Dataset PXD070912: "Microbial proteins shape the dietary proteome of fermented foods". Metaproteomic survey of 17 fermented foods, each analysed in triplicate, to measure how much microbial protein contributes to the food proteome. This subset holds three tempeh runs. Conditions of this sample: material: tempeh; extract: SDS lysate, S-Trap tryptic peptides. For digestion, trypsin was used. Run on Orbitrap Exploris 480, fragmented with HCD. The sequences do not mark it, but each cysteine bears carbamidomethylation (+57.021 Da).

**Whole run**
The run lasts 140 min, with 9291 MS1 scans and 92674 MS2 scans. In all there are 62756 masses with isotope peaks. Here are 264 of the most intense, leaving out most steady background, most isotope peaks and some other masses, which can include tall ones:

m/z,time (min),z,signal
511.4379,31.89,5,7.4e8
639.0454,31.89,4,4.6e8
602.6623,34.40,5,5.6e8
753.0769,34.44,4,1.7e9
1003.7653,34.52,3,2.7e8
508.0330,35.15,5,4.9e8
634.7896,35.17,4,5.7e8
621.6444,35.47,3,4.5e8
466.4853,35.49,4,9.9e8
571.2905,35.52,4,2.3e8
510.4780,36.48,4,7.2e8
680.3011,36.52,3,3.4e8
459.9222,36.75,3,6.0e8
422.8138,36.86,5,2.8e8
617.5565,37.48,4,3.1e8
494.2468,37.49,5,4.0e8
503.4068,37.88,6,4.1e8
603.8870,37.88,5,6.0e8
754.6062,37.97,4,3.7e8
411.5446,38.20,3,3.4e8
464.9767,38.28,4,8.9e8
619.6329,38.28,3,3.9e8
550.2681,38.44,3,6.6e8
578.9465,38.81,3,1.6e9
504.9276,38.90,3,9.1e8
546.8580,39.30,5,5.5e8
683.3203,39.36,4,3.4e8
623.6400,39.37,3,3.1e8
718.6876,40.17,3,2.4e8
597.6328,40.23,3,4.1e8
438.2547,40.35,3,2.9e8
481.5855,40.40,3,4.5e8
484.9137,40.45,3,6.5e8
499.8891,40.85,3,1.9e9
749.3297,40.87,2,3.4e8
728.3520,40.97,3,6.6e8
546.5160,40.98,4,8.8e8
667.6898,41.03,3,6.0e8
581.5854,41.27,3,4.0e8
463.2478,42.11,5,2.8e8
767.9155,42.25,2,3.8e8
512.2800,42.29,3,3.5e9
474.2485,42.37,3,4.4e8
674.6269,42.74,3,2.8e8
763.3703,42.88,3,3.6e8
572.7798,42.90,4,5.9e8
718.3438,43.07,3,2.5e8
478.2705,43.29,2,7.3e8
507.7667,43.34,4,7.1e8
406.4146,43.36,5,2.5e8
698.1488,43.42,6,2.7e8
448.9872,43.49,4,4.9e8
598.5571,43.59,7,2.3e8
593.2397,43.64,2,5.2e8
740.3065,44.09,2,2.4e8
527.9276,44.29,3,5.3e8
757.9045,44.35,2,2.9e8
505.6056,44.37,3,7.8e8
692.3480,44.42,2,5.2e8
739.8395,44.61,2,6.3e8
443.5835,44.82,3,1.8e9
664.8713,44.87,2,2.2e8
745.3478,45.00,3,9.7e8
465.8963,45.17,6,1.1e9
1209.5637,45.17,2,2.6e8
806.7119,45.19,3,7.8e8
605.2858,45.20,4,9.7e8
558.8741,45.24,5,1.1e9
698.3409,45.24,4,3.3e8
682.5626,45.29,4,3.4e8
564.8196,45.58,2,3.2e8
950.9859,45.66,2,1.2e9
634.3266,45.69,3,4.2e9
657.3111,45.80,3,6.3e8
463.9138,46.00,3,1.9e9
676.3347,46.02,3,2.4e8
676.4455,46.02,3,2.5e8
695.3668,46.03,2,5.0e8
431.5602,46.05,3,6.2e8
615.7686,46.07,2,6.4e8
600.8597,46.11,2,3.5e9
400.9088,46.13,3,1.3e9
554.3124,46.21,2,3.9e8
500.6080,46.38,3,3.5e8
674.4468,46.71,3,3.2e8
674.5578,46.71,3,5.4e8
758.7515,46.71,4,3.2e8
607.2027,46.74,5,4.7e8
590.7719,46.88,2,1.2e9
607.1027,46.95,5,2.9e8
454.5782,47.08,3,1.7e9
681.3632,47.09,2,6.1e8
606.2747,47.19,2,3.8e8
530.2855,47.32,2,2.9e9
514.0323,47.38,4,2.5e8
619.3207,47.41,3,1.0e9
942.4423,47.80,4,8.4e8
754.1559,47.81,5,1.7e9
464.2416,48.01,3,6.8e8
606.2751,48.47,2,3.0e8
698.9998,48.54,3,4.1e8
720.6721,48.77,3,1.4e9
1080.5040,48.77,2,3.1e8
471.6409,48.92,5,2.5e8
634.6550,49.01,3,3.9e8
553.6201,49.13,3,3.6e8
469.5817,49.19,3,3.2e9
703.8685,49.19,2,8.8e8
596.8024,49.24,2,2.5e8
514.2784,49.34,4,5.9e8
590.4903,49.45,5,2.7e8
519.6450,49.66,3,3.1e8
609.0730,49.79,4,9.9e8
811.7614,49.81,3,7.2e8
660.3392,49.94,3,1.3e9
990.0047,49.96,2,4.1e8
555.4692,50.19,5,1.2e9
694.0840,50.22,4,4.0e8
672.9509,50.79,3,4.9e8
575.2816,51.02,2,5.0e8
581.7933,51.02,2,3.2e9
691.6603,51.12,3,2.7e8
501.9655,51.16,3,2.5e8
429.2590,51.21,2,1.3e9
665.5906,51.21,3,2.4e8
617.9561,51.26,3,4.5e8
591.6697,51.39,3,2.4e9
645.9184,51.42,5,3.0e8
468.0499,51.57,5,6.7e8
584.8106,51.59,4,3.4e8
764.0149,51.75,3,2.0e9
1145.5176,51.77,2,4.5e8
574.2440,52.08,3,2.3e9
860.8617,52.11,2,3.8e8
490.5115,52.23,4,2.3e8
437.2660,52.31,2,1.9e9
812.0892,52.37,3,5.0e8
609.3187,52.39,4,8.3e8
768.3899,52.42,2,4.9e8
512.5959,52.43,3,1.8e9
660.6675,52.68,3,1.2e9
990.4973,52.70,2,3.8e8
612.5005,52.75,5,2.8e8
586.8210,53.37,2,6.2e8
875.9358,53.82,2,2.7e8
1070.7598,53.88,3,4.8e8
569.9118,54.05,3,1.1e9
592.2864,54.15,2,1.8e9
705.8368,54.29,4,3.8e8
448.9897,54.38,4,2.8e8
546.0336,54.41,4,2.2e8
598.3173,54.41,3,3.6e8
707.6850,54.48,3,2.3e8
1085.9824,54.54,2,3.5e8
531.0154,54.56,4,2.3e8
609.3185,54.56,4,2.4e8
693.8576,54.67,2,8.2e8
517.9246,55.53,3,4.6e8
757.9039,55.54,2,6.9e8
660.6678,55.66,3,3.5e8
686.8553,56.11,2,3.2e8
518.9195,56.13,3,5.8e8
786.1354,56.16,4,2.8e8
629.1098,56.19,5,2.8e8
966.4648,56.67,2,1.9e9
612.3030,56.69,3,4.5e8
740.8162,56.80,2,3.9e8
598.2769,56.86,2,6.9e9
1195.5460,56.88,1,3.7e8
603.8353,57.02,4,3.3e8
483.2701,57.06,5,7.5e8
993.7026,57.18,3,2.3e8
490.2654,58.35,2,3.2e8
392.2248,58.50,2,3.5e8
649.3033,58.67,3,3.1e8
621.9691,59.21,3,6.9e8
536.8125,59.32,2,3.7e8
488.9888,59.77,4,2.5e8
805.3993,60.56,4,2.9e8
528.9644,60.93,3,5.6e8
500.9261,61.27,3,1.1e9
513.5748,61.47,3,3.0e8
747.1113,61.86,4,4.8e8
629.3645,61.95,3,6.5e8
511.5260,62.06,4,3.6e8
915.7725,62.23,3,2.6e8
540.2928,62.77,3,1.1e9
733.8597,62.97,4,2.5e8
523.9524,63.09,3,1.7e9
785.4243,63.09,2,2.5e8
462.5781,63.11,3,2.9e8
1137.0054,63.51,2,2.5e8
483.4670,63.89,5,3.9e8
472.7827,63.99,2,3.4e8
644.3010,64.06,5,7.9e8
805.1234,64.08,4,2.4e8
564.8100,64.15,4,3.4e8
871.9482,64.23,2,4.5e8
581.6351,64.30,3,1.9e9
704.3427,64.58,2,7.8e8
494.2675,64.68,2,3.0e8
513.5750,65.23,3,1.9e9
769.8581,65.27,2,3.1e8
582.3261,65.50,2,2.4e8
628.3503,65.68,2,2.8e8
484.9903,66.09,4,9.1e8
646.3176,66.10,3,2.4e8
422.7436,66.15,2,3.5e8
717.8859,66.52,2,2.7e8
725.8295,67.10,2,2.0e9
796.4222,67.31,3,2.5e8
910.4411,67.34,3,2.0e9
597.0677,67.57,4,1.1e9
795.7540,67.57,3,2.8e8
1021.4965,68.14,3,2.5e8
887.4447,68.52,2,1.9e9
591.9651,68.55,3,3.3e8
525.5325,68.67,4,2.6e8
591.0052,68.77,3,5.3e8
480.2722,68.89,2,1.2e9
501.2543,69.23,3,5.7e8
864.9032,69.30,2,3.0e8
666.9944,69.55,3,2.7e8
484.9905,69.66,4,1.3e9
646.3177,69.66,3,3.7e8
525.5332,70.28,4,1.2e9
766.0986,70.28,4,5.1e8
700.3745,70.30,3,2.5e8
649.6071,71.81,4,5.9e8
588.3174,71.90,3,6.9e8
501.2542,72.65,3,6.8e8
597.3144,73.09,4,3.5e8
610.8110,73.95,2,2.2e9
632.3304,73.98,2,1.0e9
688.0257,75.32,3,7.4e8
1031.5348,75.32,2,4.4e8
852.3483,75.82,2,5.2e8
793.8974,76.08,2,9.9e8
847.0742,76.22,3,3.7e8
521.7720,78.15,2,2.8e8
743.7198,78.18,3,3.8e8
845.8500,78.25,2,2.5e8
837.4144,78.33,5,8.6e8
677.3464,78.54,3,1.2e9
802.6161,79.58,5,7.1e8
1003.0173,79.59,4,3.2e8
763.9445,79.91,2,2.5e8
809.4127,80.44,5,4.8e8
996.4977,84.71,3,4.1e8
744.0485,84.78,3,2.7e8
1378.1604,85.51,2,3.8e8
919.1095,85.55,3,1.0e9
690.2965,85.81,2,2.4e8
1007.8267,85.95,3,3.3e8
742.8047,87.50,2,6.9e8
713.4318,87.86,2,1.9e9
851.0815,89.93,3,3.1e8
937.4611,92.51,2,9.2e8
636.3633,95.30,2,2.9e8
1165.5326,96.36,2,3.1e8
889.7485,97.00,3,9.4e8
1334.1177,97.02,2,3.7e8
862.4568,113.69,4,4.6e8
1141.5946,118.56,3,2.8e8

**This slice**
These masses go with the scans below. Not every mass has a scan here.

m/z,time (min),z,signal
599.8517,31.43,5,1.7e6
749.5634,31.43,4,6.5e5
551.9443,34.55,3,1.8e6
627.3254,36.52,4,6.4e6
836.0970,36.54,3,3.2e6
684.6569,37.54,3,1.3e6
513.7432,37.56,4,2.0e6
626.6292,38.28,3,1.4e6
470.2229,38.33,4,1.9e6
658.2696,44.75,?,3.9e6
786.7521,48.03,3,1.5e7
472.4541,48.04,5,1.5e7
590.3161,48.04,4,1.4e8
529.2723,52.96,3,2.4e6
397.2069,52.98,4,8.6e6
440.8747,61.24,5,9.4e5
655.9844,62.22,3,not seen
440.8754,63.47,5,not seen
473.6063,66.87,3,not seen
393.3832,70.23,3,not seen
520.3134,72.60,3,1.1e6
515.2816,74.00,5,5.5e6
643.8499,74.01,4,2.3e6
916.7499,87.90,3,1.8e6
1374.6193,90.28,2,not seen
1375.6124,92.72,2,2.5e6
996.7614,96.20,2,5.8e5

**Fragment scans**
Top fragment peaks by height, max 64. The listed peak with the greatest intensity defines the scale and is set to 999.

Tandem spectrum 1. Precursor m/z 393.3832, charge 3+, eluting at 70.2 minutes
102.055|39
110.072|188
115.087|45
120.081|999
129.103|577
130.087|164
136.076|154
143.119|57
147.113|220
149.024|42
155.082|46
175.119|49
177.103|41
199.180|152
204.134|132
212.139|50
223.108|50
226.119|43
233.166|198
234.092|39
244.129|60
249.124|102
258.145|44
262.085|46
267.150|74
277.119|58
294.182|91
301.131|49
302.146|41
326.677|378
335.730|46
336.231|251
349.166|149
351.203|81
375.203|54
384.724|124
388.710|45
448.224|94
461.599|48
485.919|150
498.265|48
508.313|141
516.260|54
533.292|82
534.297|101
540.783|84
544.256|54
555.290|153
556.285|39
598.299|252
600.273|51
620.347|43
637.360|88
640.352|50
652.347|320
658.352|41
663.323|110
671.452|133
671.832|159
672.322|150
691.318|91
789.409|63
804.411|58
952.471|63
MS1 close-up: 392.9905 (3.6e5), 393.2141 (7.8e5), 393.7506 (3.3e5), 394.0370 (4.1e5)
Shortlist: not identified
Seems to contain ions of: ILFDKYHPGFFGK, charge 4, m/z 392.96; its peaks: y1 147.113, y2 204.134, y3 351.203, y5 555.290, y6 652.347, y7 789.409, y8 952.471

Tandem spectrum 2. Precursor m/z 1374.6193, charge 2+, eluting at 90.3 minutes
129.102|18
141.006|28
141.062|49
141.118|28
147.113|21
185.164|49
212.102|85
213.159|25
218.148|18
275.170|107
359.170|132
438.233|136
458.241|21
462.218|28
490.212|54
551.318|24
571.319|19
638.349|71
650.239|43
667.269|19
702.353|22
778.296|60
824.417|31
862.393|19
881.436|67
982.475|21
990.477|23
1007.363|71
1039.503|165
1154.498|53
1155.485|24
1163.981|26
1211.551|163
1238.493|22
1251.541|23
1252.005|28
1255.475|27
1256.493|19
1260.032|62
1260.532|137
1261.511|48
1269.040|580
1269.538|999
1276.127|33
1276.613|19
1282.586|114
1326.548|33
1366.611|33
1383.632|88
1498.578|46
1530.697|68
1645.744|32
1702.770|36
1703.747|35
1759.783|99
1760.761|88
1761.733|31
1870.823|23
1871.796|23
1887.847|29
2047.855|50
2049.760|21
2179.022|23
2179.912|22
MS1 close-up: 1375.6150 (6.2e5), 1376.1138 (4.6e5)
Shortlist:
* VIPNFMCQGGDFTAGNGTGGESIYGAK 99%
Fragment matches:
129.102: y1-H2O
147.113: y1
185.164: a2
213.159: b2
218.148: y2
275.170: y3
359.170: int PNF
438.233: y4
490.212: int PNFM
551.318: y5
571.319: b5
638.349: y6
650.239: int PNFMC
778.296: int PNFMCQ
824.417: y8
862.393: b7
881.436: y9
982.475: y10
1039.503: y11
1260.032: y25-NH3++
1260.532: y25-NH3++ isotope
2179.912: b22-H2O

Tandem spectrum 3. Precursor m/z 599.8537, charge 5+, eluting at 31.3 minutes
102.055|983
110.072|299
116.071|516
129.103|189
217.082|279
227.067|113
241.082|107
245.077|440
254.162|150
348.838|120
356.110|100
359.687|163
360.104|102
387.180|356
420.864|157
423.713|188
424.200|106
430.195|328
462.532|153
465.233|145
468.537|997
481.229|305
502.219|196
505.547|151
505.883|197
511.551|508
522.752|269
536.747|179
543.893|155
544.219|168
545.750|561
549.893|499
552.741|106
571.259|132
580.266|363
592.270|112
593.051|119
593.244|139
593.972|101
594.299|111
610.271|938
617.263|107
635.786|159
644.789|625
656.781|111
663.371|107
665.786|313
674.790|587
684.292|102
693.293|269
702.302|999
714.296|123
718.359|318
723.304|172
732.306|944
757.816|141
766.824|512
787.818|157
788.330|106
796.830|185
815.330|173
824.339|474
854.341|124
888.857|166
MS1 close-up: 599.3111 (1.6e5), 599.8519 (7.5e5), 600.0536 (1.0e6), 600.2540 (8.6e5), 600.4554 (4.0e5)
Shortlist:
* RPSHGKHEDDEDEDEEEDQPRPDHP 98%
Fragment matches:
102.055: imm(E)
110.072: imm(H)
116.071: y1
217.082: int ED-CO
227.067: int ED-H2O
245.077: int ED
254.162: b2
348.838: b9+++
359.687: y6++
360.104: int EDD
387.180: b10+++
423.713: y7++
430.195: b11+++
468.537: b12+++
481.229: y8++
511.551: b13+++
522.752: b9++
536.747: y9-H2O++
545.750: y9++
549.893: b14+++
571.259: b10-H2O++
580.266: b10++
610.271: y10++
635.786: b11-H2O++
644.789: b11++
663.371: b6
665.786: y11-H2O++
674.790: y11++
693.293: b12-H2O++
702.302: b12++
718.359: y6
723.304: y12-H2O++
732.306: y12++
757.816: b13-H2O++
766.824: b13++
787.818: y13-H2O++
796.830: y13++
815.330: b14-H2O++
824.339: b14++
854.341: y14++
888.857: b15++

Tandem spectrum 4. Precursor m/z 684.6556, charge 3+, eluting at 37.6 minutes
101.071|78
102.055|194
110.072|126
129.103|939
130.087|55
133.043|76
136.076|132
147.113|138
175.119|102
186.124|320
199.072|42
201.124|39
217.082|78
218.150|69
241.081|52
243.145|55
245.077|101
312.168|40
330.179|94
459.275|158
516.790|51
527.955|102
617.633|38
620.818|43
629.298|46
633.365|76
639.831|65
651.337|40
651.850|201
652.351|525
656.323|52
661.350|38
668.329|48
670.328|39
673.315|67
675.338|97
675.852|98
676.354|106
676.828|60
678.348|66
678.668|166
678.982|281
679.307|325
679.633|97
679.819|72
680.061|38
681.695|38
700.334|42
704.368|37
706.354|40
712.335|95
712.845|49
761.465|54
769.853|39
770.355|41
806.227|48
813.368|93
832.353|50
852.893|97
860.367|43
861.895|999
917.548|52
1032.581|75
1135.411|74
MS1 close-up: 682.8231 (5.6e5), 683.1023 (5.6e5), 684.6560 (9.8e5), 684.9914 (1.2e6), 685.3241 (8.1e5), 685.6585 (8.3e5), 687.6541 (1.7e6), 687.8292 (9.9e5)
Shortlist:
* SGGKPSDACCN[Deamidated]GVKSLSGAAK 99%
Fragment matches:
129.103: y1-H2O
130.087: y1-NH3
133.043: imm(C(cam))
147.113: y1
201.124: y2-NH3
218.150: y2
243.145: int GGK
312.168: b4-H2O
330.179: b4
459.275: y10++
516.790: y11++
617.633: y18+++
629.298: b7
633.365: y7
676.828: y13++
678.982: parent-NH3+++
700.334: b8
712.335: y14++
761.465: y8
769.853: y15++
770.355: y15++ isotope
813.368: y16++
852.893: y17-H2O++
860.367: b9
861.895: y17++
917.548: y10
1032.581: y11
1135.411: b11

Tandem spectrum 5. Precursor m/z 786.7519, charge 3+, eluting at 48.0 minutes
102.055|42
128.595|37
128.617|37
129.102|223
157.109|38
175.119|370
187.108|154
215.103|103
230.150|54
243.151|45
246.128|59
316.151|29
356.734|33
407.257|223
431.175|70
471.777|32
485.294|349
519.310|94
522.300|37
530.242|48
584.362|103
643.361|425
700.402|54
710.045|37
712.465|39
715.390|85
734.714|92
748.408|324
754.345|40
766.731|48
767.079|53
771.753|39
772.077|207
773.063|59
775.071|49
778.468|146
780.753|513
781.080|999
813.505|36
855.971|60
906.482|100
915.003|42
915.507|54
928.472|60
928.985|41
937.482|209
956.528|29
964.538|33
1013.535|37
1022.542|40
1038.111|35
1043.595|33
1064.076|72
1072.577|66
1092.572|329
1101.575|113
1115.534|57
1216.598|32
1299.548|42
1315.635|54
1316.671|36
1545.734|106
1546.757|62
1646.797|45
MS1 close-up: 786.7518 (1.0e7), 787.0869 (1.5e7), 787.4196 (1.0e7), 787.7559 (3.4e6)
Shortlist:
* DVTDVTGDRGVTVTETKVPGRR 99%
Fragment matches:
102.055: imm(E)
157.109: y1-H2O
175.119: y1
187.108: a2
215.103: b2
230.150: int TK
243.151: y4++
316.151: b3
356.734: y6++
407.257: y7++
431.175: b4
471.777: y8++
485.294: y4
522.300: y9++
530.242: b5
584.362: y5
700.402: y13++
712.465: y6
715.390: y20+++
748.408: y21+++
780.753: parent-H2O+++
781.080: parent-NH3+++
813.505: y7
855.971: y16-NH3++
906.482: y17-NH3++
915.003: y17++
915.507: y17++ isotope
928.472: b18-H2O++
937.482: b18++
964.538: y18++
1013.535: y19-NH3++
1043.595: y9
1072.577: y20++
1092.572: b21++
1115.534: b11
1545.734: b15
1646.797: b16

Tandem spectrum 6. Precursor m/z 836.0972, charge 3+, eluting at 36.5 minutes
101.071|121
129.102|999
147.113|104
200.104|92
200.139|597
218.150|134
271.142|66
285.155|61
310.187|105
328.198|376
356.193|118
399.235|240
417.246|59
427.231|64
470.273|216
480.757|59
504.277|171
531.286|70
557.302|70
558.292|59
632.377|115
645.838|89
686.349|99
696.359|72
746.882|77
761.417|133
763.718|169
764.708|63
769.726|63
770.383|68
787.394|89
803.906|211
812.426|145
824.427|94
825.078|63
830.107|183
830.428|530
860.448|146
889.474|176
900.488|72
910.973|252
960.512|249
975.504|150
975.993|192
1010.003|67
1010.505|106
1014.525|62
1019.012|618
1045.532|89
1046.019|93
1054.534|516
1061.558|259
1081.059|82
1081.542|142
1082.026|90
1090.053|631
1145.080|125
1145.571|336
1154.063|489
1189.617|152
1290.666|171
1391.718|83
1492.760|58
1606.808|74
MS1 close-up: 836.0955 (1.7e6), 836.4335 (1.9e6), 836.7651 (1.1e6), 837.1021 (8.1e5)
Shortlist:
* AKQAASETLNTTTQTAQEKSAQAK 99%
Fragment matches:
101.071: imm(Q)
129.102: y1-H2O
147.113: y1
200.104: int QA
200.139: b2
218.150: y2
271.142: int QAA
310.187: b3-H2O
328.198: b3
399.235: b4
417.246: y4
470.273: b5
480.757: y9++
504.277: y5
531.286: y10++
557.302: b6
558.292: b11++
632.377: y6
645.838: y12++
686.349: b7
696.359: y13++
746.882: y14++
761.417: y7
787.394: b8
803.906: y15++
830.428: parent-NH3+++
860.448: y16++
889.474: y8
900.488: b9
910.973: y17++
960.512: y9
975.504: y18++
1010.003: y19-H2O++
1010.505: y19-NH3++
1014.525: b10
1019.012: y19++
1045.532: b20++
1046.019: y20-NH3++
1054.534: y20++
1061.558: y10
1081.542: y21-NH3++
1090.053: y21++
1145.080: b22++
1145.571: y22-NH3++
1154.063: y22++
1189.617: y11
1290.666: y12
1391.718: y13
1492.760: y14
1606.808: y15

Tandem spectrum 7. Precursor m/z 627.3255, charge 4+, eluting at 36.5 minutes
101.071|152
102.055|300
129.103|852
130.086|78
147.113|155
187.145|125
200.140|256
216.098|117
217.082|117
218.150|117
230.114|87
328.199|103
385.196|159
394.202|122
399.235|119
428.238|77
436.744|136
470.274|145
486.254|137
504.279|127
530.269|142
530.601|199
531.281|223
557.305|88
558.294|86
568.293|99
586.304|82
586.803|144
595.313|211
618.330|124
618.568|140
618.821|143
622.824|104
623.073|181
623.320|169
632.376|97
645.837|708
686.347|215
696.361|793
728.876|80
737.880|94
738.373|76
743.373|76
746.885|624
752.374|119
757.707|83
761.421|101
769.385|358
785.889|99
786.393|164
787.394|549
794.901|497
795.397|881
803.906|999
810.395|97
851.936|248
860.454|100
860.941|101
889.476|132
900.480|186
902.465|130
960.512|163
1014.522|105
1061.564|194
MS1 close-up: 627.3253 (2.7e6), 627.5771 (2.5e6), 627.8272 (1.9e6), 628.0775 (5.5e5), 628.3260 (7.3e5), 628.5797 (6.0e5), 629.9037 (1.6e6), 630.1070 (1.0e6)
Same neutral mass as scan 6, in a different charge state and at about the same time. Recurring here: scan 6's y9, y10, y10++, y12++, y13++, y14++, y15++ and y16++.
Shortlist:
* AKQAASETLNTTTQTAQEKSAQAK 99%
Fragment matches:
101.071: imm(Q)
102.055: imm(E)
129.103: y1-H2O
130.086: y1-NH3
147.113: y1
200.140: b2
216.098: int NT
217.082: int SE
218.150: y2
230.114: int TQ
328.199: b3
385.196: b8-H2O++
394.202: b8++
399.235: b4
470.274: b5
504.279: y5
531.281: y10++
557.305: b6
558.294: b11++
586.304: y11-H2O++
586.803: y11-NH3++
595.313: y11++
622.824: parent-H2O++++
623.073: parent-NH3++++
623.320: parent-NH3++++ isotope
632.376: y6
645.837: y12++
686.347: b7
696.361: y13++
737.880: y14-H2O++
738.373: y14-NH3++
746.885: y14++
761.421: y7
769.385: b8-H2O
787.394: b8
794.901: y15-H2O++
795.397: y15-NH3++
803.906: y15++
851.936: y16-NH3++
860.454: y16++
889.476: y8
900.480: b9
902.465: y17-NH3++
960.512: y9
1014.522: b10
1061.564: y10

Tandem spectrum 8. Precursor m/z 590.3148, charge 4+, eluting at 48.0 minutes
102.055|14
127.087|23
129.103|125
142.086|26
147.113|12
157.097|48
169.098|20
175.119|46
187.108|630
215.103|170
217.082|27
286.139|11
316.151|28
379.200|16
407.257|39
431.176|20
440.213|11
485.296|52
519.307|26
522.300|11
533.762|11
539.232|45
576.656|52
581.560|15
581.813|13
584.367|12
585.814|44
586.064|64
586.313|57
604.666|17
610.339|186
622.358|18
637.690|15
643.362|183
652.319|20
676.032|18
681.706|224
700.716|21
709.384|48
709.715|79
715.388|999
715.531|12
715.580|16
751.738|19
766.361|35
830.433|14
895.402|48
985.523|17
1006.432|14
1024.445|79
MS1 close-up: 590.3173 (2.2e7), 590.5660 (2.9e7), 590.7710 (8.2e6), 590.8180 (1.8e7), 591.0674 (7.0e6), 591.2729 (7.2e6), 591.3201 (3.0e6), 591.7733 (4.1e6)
Same neutral mass as scan 5, at another charge and at about the same time. The peaks in common include that scan's b3, b4, y1, y4, y5, y7++, y9++ and y20+++.
Shortlist:
* DVTDVTGDRGVTVTETKVPGRR 99%
Fragment matches:
102.055: imm(E)
129.103: int GV-CO
157.097: int GV
175.119: y1
187.108: a2
215.103: b2
217.082: int TD
316.151: b3
407.257: y7++
431.176: b4
485.296: y4
519.307: y14+++
522.300: y9++
576.656: y16+++
584.367: y5
585.814: parent-H2O++++
586.064: parent-NH3++++
586.313: parent-NH3++++ isotope
610.339: y17+++
622.358: y11++
643.362: y18+++
681.706: y19+++
715.388: y20+++

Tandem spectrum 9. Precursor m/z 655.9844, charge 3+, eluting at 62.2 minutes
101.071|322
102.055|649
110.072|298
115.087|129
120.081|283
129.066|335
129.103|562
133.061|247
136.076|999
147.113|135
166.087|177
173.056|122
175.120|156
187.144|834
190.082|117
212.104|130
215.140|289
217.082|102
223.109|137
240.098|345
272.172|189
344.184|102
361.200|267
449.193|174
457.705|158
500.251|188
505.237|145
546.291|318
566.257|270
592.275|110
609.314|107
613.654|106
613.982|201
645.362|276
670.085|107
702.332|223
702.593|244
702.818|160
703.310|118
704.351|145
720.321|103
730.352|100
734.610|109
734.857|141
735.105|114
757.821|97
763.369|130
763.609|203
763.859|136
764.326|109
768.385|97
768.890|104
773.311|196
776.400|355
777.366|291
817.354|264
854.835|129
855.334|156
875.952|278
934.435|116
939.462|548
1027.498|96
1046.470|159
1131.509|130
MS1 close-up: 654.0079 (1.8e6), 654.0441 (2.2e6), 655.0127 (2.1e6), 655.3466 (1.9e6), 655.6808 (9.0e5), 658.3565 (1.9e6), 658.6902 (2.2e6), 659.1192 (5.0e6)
Shortlist:
* VGECEKNPLYMVGGEGVK 90%
Fragment matches:
102.055: imm(E)
129.103: a2
136.076: imm(Y)
147.113: y1
449.193: b8-NH3++
457.705: b8++
505.237: b9-H2O++
546.291: y6
645.362: y7
702.332: b12-NH3++
703.310: b6
730.352: b13-H2O++
776.400: y8
817.354: b7
939.462: y9
1027.498: b9

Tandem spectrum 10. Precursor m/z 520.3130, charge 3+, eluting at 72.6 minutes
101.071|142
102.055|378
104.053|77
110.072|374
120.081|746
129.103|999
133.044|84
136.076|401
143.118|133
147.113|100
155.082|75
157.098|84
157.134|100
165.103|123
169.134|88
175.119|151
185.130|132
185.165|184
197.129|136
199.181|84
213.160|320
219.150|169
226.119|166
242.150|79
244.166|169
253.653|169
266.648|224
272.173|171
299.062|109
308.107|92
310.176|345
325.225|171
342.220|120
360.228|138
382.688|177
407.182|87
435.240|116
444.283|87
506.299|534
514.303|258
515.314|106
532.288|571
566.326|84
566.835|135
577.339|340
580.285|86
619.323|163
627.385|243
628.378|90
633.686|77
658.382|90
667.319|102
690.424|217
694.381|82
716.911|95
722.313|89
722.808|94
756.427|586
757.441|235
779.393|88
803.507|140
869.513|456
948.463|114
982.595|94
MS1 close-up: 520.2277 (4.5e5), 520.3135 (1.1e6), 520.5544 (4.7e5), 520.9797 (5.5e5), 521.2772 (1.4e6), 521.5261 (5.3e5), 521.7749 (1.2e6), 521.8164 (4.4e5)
Shortlist:
* KLGSQIEILAPVKY 99%
Fragment matches:
101.071: imm(Q)
102.055: imm(E)
136.076: imm(Y)
253.653: y4++
310.176: y2
325.225: int PVK
506.299: y4
514.303: b5
577.339: y5
627.385: b6
690.424: y6
756.427: b7
803.507: y7
869.513: b8
982.595: b9

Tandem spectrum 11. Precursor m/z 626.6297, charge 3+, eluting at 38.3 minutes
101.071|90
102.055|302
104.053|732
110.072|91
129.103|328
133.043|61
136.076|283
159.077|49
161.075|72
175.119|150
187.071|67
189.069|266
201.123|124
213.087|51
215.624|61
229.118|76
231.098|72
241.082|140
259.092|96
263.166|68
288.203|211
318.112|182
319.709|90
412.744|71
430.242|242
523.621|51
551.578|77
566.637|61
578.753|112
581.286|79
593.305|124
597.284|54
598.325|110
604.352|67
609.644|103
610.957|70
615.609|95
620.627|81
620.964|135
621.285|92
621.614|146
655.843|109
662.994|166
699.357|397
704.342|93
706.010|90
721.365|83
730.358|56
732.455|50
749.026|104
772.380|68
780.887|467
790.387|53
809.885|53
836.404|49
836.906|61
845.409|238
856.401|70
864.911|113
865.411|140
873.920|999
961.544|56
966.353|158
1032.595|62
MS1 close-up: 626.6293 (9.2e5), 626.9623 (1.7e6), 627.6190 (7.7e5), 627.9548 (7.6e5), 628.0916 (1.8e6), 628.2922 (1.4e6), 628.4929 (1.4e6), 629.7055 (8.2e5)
Shortlist:
* MGEYSDYATQKARETK 99%
Fragment matches:
101.071: imm(Q)
102.055: imm(E)
104.053: imm(M)
129.103: y1-H2O
136.076: imm(Y)
159.077: int GE-CO
161.075: a2
187.071: int GE
189.069: b2
213.087: int ET-H2O
231.098: int ET
318.112: b3
598.325: y10++
620.627: parent-H2O+++
620.964: parent-H2O+++ isotope
655.843: y11++
699.357: y12++
772.380: y13-NH3++
780.887: y13++
836.404: y14-H2O++
836.906: y14-H2O++ isotope
845.409: y14++
864.911: y15-H2O++
865.411: y15-NH3++
873.920: y15++
961.544: y8

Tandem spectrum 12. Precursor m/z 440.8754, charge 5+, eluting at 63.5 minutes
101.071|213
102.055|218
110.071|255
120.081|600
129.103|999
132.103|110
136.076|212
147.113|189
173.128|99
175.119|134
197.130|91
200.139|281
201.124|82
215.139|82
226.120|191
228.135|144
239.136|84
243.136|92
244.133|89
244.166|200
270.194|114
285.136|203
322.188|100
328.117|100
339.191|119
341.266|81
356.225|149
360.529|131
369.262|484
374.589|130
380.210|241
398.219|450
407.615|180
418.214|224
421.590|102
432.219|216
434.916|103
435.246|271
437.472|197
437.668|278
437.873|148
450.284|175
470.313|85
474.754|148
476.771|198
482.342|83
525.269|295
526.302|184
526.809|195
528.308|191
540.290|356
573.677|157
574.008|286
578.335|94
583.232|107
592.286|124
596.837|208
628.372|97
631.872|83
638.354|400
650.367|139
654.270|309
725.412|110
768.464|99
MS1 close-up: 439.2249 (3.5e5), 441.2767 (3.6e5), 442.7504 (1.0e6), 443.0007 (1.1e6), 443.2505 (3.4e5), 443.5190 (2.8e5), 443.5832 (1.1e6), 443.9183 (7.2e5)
Shortlist:
* RLVLSKNKPLVVQFQKFR 99%
Fragment matches:
101.071: imm(Q)
120.081: imm(F)
175.119: y1
270.194: b2
322.188: y2
341.266: a3
369.262: b3
437.472: parent-NH3^5
437.668: parent-NH3^5 isotope
437.873: parent-NH3^5 2nd isotope
450.284: y3
470.313: b8++
476.771: y7++
482.342: b4
526.302: y8++
573.677: y14+++
574.008: y14+++ isotope
578.335: y4
725.412: y5

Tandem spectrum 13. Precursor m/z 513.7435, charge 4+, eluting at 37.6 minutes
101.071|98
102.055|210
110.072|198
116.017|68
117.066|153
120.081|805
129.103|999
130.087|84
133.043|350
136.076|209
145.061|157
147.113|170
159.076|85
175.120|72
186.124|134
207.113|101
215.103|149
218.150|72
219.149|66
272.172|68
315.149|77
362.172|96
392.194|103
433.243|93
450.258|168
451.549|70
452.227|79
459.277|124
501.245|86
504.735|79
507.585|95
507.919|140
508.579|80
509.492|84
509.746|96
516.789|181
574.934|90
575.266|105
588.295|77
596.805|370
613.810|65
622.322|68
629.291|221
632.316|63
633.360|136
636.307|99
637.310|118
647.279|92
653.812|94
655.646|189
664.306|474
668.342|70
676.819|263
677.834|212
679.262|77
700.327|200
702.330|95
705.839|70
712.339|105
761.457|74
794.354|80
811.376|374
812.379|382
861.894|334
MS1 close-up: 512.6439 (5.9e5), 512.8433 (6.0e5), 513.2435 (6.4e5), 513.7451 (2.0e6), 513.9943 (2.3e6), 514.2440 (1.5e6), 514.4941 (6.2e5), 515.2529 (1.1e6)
The same neutral mass as scan 4, in a different charge state and at about the same time. The peaks in common include scan 4's y2, y7, y8, y10++, y11++, y13++, y14++ and y17++.
Shortlist:
* SGGKPSDACCN[Deamidated]GVKSLSGAAK 98%
Fragment matches:
117.066: a2
129.103: y1-H2O
130.087: y1-NH3
133.043: imm(C(cam))
145.061: b2
147.113: y1
218.150: y2
315.149: b7++
433.243: y5
451.549: y13+++
459.277: y10++
509.492: parent-NH3++++
509.746: parent-NH3++++ isotope
516.789: y11++
574.934: y17+++
575.266: y17+++ isotope
588.295: y12-NH3++
596.805: y12++
629.291: b7
633.360: y7
655.646: y20+++
676.819: y13++
700.327: b8
712.339: y14++
761.457: y8
861.894: y17++

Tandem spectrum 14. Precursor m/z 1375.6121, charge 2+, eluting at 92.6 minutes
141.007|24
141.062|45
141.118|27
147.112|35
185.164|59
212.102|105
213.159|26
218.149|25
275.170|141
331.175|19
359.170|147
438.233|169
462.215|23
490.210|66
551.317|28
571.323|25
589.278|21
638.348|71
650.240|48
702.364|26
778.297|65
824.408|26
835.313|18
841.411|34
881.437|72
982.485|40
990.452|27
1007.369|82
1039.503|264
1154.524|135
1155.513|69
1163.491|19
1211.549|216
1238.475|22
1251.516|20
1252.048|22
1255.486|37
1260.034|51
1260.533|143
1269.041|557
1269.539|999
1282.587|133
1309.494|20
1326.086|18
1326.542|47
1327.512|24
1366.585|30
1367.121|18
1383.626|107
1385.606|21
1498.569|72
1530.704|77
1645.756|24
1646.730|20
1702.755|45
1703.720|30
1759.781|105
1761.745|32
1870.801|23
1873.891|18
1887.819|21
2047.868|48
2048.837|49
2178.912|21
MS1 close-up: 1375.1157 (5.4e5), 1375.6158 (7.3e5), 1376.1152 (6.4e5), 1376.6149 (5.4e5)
Shortlist:
* VIPNFMCQGGDFTAGN[Deamidated]GTGGESIYGAK via the M+1 peak 90%
Fragment matches:
147.112: y1
185.164: a2
212.102: int PN
213.159: b2
218.149: y2
275.170: y3
359.170: int PNF
438.233: y4
490.210: int PNFM
551.317: y5
571.323: b5
638.348: y6
650.240: int PNFMC
702.364: b6
778.297: int PNFMCQ
824.408: y8
881.437: y9
982.485: y10
990.452: b8
1039.503: y11
1154.524: y12
1163.491: y23++
1211.549: y13
1260.034: y25-H2O++
1260.533: y25-NH3++
1269.041: y25++
1269.539: y25++ isotope
1282.587: y14
1366.585: b12
1383.626: y15
1530.704: y16
1702.755: y18
1759.781: y19
1870.801: y20-NH3
1887.819: y20
2047.868: y21
2178.912: y22

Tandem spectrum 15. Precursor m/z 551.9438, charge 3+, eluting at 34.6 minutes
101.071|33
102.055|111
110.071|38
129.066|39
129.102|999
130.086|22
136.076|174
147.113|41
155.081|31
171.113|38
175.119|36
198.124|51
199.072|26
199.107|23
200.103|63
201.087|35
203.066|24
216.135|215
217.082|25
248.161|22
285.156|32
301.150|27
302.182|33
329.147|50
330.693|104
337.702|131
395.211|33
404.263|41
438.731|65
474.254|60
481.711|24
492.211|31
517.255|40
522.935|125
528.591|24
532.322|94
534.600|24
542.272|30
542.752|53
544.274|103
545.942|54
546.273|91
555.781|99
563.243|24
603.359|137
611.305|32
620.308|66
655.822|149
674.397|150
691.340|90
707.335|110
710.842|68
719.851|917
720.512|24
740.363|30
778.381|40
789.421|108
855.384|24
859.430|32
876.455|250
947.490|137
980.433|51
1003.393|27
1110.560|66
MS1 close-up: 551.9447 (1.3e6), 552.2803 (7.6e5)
Shortlist:
* SKGAAEYASDAAQRTK 99%
Fragment matches:
101.071: imm(Q)
102.055: imm(E)
129.066: int GA
129.102: y1-H2O
130.086: y1-NH3
136.076: imm(Y)
147.113: y1
198.124: b2-H2O
199.107: b2-NH3
200.103: int AQ
201.087: int AE
203.066: int SD
216.135: b2
248.161: y2
302.182: y5++
329.147: int GAAE
337.702: y6++
395.211: y7++
404.263: y3
438.731: y8++
474.254: y9++
481.711: b10-H2O++
522.935: y15+++
532.322: y4
544.274: b6
545.942: parent-H2O+++
546.273: parent-NH3+++
555.781: y10++
603.359: y5
611.305: y11-H2O++
620.308: y11++
655.822: y12++
674.397: y6
691.340: y13++
707.335: b7
710.842: y14-H2O++
719.851: y14++
778.381: b8
789.421: y7
859.430: y8-NH3
876.455: y8
947.490: y9
980.433: b10
1110.560: y10

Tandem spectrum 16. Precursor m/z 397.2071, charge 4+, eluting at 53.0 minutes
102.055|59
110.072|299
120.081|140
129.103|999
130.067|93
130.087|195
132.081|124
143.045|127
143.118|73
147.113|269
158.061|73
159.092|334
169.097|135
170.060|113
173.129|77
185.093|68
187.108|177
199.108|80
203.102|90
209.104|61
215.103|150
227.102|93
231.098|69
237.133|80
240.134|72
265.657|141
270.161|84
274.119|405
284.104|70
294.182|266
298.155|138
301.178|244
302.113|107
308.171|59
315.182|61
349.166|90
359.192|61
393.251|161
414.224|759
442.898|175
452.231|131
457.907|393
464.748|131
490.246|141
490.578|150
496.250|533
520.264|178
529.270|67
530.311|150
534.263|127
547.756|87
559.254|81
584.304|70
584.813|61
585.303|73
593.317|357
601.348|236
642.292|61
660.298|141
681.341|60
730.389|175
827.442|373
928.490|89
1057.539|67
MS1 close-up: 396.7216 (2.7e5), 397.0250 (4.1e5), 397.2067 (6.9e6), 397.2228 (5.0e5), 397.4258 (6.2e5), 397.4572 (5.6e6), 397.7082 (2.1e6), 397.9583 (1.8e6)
Shortlist:
* VDWKETPEAHVFK 99%
Fragment matches:
102.055: imm(E)
110.072: imm(H)
120.081: imm(F)
129.103: y1-H2O
130.087: y1-NH3
147.113: y1
159.092: imm(W)
187.108: a2
199.108: int TP
203.102: int ET-CO
209.104: int AH
215.103: b2
227.102: int PE
231.098: int ET
237.133: int HV
265.657: y4++
274.119: int DW-CO
294.182: y2
301.178: y5++
302.113: int DW
308.171: int AHV
315.182: int WK
359.192: int KET
393.251: y3
414.224: y7++
457.907: y11+++
464.748: y8++
496.250: y12+++
520.264: y9-H2O++
529.270: parent+++
530.311: y4
559.254: int DWKE
593.317: y10++
601.348: y5
681.341: int PEAHVF
730.389: y6
827.442: y7
928.490: y8
1057.539: y9

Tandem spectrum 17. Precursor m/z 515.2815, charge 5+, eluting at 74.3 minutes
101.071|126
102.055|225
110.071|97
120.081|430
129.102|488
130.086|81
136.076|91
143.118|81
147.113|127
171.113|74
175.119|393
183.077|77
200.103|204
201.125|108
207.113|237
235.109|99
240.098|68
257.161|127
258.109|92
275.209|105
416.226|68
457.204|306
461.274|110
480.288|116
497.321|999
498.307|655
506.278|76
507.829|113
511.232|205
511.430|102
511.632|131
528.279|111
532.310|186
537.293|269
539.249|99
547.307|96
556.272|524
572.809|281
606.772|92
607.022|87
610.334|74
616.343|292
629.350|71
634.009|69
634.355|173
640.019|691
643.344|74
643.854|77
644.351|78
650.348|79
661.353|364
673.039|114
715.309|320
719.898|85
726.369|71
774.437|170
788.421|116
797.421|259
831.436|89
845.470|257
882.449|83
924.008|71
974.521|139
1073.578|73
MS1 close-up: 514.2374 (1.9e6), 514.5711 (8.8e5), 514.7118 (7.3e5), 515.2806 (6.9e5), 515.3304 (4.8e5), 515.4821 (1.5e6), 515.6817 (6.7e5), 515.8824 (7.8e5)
Shortlist:
* AQEQVVAGTLHHLTLEAIEAGEKK 99%
Fragment matches:
101.071: imm(Q)
102.055: imm(E)
110.071: imm(H)
129.102: y1-H2O
130.086: y1-NH3
147.113: y1
183.077: b2-NH3
200.103: b2
240.098: int EAG-H2O
258.109: int EAG
275.209: y2
457.204: b4
461.274: y4
528.279: a5
532.310: y5
539.249: b5-NH3
556.272: b5
616.343: y17+++
640.019: y18+++
643.344: y6-H2O
661.353: y6
673.039: y19+++
719.898: y13++
726.369: b7
774.437: y7
788.421: y14++
845.470: y8
924.008: y17++
974.521: y9

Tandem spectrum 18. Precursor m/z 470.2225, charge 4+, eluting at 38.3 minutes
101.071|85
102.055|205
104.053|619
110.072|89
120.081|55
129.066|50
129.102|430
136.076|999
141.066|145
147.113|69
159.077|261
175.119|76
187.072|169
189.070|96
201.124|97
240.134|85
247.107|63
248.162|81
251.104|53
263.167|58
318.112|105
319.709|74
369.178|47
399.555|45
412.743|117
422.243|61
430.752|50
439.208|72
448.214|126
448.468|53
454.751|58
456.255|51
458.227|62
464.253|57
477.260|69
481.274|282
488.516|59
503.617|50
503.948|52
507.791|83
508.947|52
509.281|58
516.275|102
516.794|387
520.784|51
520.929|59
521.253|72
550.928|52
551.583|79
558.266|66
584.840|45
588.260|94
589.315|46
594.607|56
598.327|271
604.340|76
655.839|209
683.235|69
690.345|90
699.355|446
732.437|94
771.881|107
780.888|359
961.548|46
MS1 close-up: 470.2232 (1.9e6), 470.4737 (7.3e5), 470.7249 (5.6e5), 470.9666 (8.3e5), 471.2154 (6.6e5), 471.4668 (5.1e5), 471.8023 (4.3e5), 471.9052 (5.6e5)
Same neutral mass as scan 11, at another charge and at about the same time. Shared peaks include scan 11's b2, b3, y8, y10++, y11++, y12++ and y13++.
Shortlist:
* MGEYSDYATQKARETK 99%
Fragment matches:
101.071: imm(Q)
102.055: imm(E)
104.053: imm(M)
129.102: y1-H2O
136.076: imm(Y)
147.113: y1
159.077: int GE-CO
187.072: int GE
189.070: b2
248.162: y2
251.104: int YS
318.112: b3
430.752: y7++
481.274: y8++
507.791: y9-H2O++
516.275: y4-NH3
516.794: y9++
520.929: y13+++
589.315: y10-H2O++
598.327: y10++
604.340: y5
655.839: y11++
683.235: b6
690.345: y12-H2O++
699.355: y12++
732.437: y6
771.881: y13-H2O++
780.888: y13++
961.548: y8

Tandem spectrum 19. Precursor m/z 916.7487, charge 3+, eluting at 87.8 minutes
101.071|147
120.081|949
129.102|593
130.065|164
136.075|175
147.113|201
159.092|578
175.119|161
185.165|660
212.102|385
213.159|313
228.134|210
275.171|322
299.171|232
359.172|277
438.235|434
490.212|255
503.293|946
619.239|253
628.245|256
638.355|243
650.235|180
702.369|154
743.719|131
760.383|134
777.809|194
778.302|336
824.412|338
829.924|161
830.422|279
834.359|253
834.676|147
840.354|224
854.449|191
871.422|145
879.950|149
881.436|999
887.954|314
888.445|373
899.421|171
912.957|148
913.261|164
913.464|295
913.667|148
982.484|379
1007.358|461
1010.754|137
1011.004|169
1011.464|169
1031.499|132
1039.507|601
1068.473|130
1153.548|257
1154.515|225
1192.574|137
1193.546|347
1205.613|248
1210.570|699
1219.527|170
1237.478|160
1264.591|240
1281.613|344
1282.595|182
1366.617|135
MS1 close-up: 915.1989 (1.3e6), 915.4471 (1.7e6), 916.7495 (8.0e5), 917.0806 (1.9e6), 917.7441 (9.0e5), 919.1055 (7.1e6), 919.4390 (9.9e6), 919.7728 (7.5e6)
Same neutral mass as scan 2, in a different charge state, but 2 min earlier. The peaks in common include that scan's y1, y3, y4, y6, y8, y9, y10 and y11.
Shortlist:
* VIPNFMCQGGDFTAGNGTGGESIYGAK 99%
Fragment matches:
101.071: imm(Q)
120.081: imm(F)
129.102: y1-H2O
136.075: imm(Y)
147.113: y1
185.165: a2
212.102: int PN
213.159: b2
275.171: y3
359.172: int PNF
438.235: y4
490.212: int PNFM
638.355: y6
702.369: b6
778.302: int PNFMCQ
824.412: y8
881.436: y9
982.484: y10
1039.507: y11
1153.548: y12
1192.574: y13-H2O
1193.546: y13-NH3
1210.570: y13
1219.527: b11
1264.591: y14-NH3
1281.613: y14

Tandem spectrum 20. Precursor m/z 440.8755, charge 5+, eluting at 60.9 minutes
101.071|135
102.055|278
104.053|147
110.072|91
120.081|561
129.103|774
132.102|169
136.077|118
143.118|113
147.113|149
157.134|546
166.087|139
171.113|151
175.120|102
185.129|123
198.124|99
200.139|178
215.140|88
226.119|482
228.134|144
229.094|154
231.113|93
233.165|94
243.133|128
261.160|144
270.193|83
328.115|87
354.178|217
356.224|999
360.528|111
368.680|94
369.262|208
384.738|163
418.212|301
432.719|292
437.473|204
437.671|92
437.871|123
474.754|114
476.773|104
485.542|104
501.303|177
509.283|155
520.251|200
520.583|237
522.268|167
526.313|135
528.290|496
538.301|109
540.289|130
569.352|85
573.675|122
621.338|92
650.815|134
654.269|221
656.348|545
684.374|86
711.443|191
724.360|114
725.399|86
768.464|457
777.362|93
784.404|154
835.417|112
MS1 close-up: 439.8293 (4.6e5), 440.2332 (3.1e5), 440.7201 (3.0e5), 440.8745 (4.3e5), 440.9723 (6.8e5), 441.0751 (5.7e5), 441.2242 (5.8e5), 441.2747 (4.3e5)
Same precursor as scan 12, but 3 min earlier. The peaks in common include scan 12's b2, b3, y1, y5, y7++, y8++ and y14+++.
Shortlist:
* RLVLSKNKPLVVQFQKFR 90%
Fragment matches:
101.071: imm(Q)
120.081: imm(F)
175.120: y1
233.165: b6+++
270.193: b2
369.262: b3
437.473: parent-NH3^5
437.671: parent-NH3^5 isotope
437.871: parent-NH3^5 2nd isotope
476.773: y7++
526.313: y8++
573.675: y14+++
725.399: y5

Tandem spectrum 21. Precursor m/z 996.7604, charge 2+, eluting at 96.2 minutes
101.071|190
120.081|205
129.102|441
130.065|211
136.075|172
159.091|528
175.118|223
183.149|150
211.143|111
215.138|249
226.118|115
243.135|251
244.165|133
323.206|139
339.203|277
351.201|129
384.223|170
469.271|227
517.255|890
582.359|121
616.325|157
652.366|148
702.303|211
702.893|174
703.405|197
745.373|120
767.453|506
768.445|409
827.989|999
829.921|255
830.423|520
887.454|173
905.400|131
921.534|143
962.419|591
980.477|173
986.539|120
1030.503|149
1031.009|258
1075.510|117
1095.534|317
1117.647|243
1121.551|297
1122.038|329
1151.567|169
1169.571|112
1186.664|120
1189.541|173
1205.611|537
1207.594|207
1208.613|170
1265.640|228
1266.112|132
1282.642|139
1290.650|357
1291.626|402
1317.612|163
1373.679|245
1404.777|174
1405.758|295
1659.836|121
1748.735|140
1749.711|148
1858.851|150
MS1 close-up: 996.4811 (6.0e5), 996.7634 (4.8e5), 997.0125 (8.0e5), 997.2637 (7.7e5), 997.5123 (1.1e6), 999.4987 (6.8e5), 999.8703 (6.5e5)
Shortlist: no confident match
Seems to contain ions of: GIRVNGVAPGPVWTPIQPASKPAEMIQNLGCEVPMNR, charge 4, m/z 996.76; its peaks: y1 175.118, y4 517.255, y5 616.325, b8 767.453, y7 905.400, y8 962.419, b12 1117.647, y10 1189.541, y11 1317.612, b14 1404.777, y16 1858.851

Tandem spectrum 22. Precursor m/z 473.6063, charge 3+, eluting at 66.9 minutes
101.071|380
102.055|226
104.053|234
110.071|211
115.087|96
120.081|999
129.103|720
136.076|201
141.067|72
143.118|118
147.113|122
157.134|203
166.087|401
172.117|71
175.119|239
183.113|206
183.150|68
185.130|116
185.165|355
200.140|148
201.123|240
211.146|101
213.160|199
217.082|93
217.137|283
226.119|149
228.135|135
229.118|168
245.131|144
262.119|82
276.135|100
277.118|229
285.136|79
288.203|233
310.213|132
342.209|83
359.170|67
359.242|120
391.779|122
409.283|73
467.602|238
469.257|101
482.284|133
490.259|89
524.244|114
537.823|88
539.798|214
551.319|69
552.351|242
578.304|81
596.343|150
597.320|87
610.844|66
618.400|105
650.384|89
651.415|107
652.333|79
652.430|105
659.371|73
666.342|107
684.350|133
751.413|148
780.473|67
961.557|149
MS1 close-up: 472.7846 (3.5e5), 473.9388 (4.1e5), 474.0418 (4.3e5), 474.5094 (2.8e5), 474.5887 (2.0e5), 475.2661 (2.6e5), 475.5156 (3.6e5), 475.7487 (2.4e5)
Shortlist:
* QVIDLVVKEYGR 99%
Fragment matches:
101.071: a1
102.055: imm(E)
136.076: imm(Y)
175.119: y1
200.140: a2
228.135: b2
467.602: parent-H2O+++
482.284: y8++
524.244: y4
539.798: y9++
551.319: b5-H2O
596.343: y10++
650.384: b6-H2O
652.333: y5
751.413: y6

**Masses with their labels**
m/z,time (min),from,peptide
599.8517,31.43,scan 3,RPSHGKHEDDEDEDEEEDQPRPDHP
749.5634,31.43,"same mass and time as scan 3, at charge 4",RPSHGKHEDDEDEDEEEDQPRPDHP
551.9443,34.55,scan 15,SKGAAEYASDAAQRTK
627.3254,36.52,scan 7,AKQAASETLNTTTQTAQEKSAQAK
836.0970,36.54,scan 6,AKQAASETLNTTTQTAQEKSAQAK
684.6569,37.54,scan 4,SGGKPSDACCN[Deamidated]GVKSLSGAAK
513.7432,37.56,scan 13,SGGKPSDACCN[Deamidated]GVKSLSGAAK
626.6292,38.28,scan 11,MGEYSDYATQKARETK
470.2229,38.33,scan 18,MGEYSDYATQKARETK
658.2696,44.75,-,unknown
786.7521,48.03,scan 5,DVTDVTGDRGVTVTETKVPGRR
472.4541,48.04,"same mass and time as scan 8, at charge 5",DVTDVTGDRGVTVTETKVPGRR
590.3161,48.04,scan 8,DVTDVTGDRGVTVTETKVPGRR
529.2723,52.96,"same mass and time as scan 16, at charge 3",VDWKETPEAHVFK
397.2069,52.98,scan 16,VDWKETPEAHVFK
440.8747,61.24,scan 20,RLVLSKNKPLVVQFQKFR
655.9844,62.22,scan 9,VGECEKNPLYMVGGEGVK
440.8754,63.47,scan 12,RLVLSKNKPLVVQFQKFR
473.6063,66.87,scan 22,QVIDLVVKEYGR
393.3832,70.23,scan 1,unknown
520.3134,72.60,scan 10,KLGSQIEILAPVKY
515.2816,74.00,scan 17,AQEQVVAGTLHHLTLEAIEAGEKK
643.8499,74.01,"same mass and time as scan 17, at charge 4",AQEQVVAGTLHHLTLEAIEAGEKK
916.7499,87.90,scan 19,VIPNFMCQGGDFTAGNGTGGESIYGAK
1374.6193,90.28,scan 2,VIPNFMCQGGDFTAGNGTGGESIYGAK
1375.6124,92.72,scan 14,VIPNFMCQGGDFTAGN[Deamidated]GTGGESIYGAK via the M+1 peak
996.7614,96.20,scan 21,unknown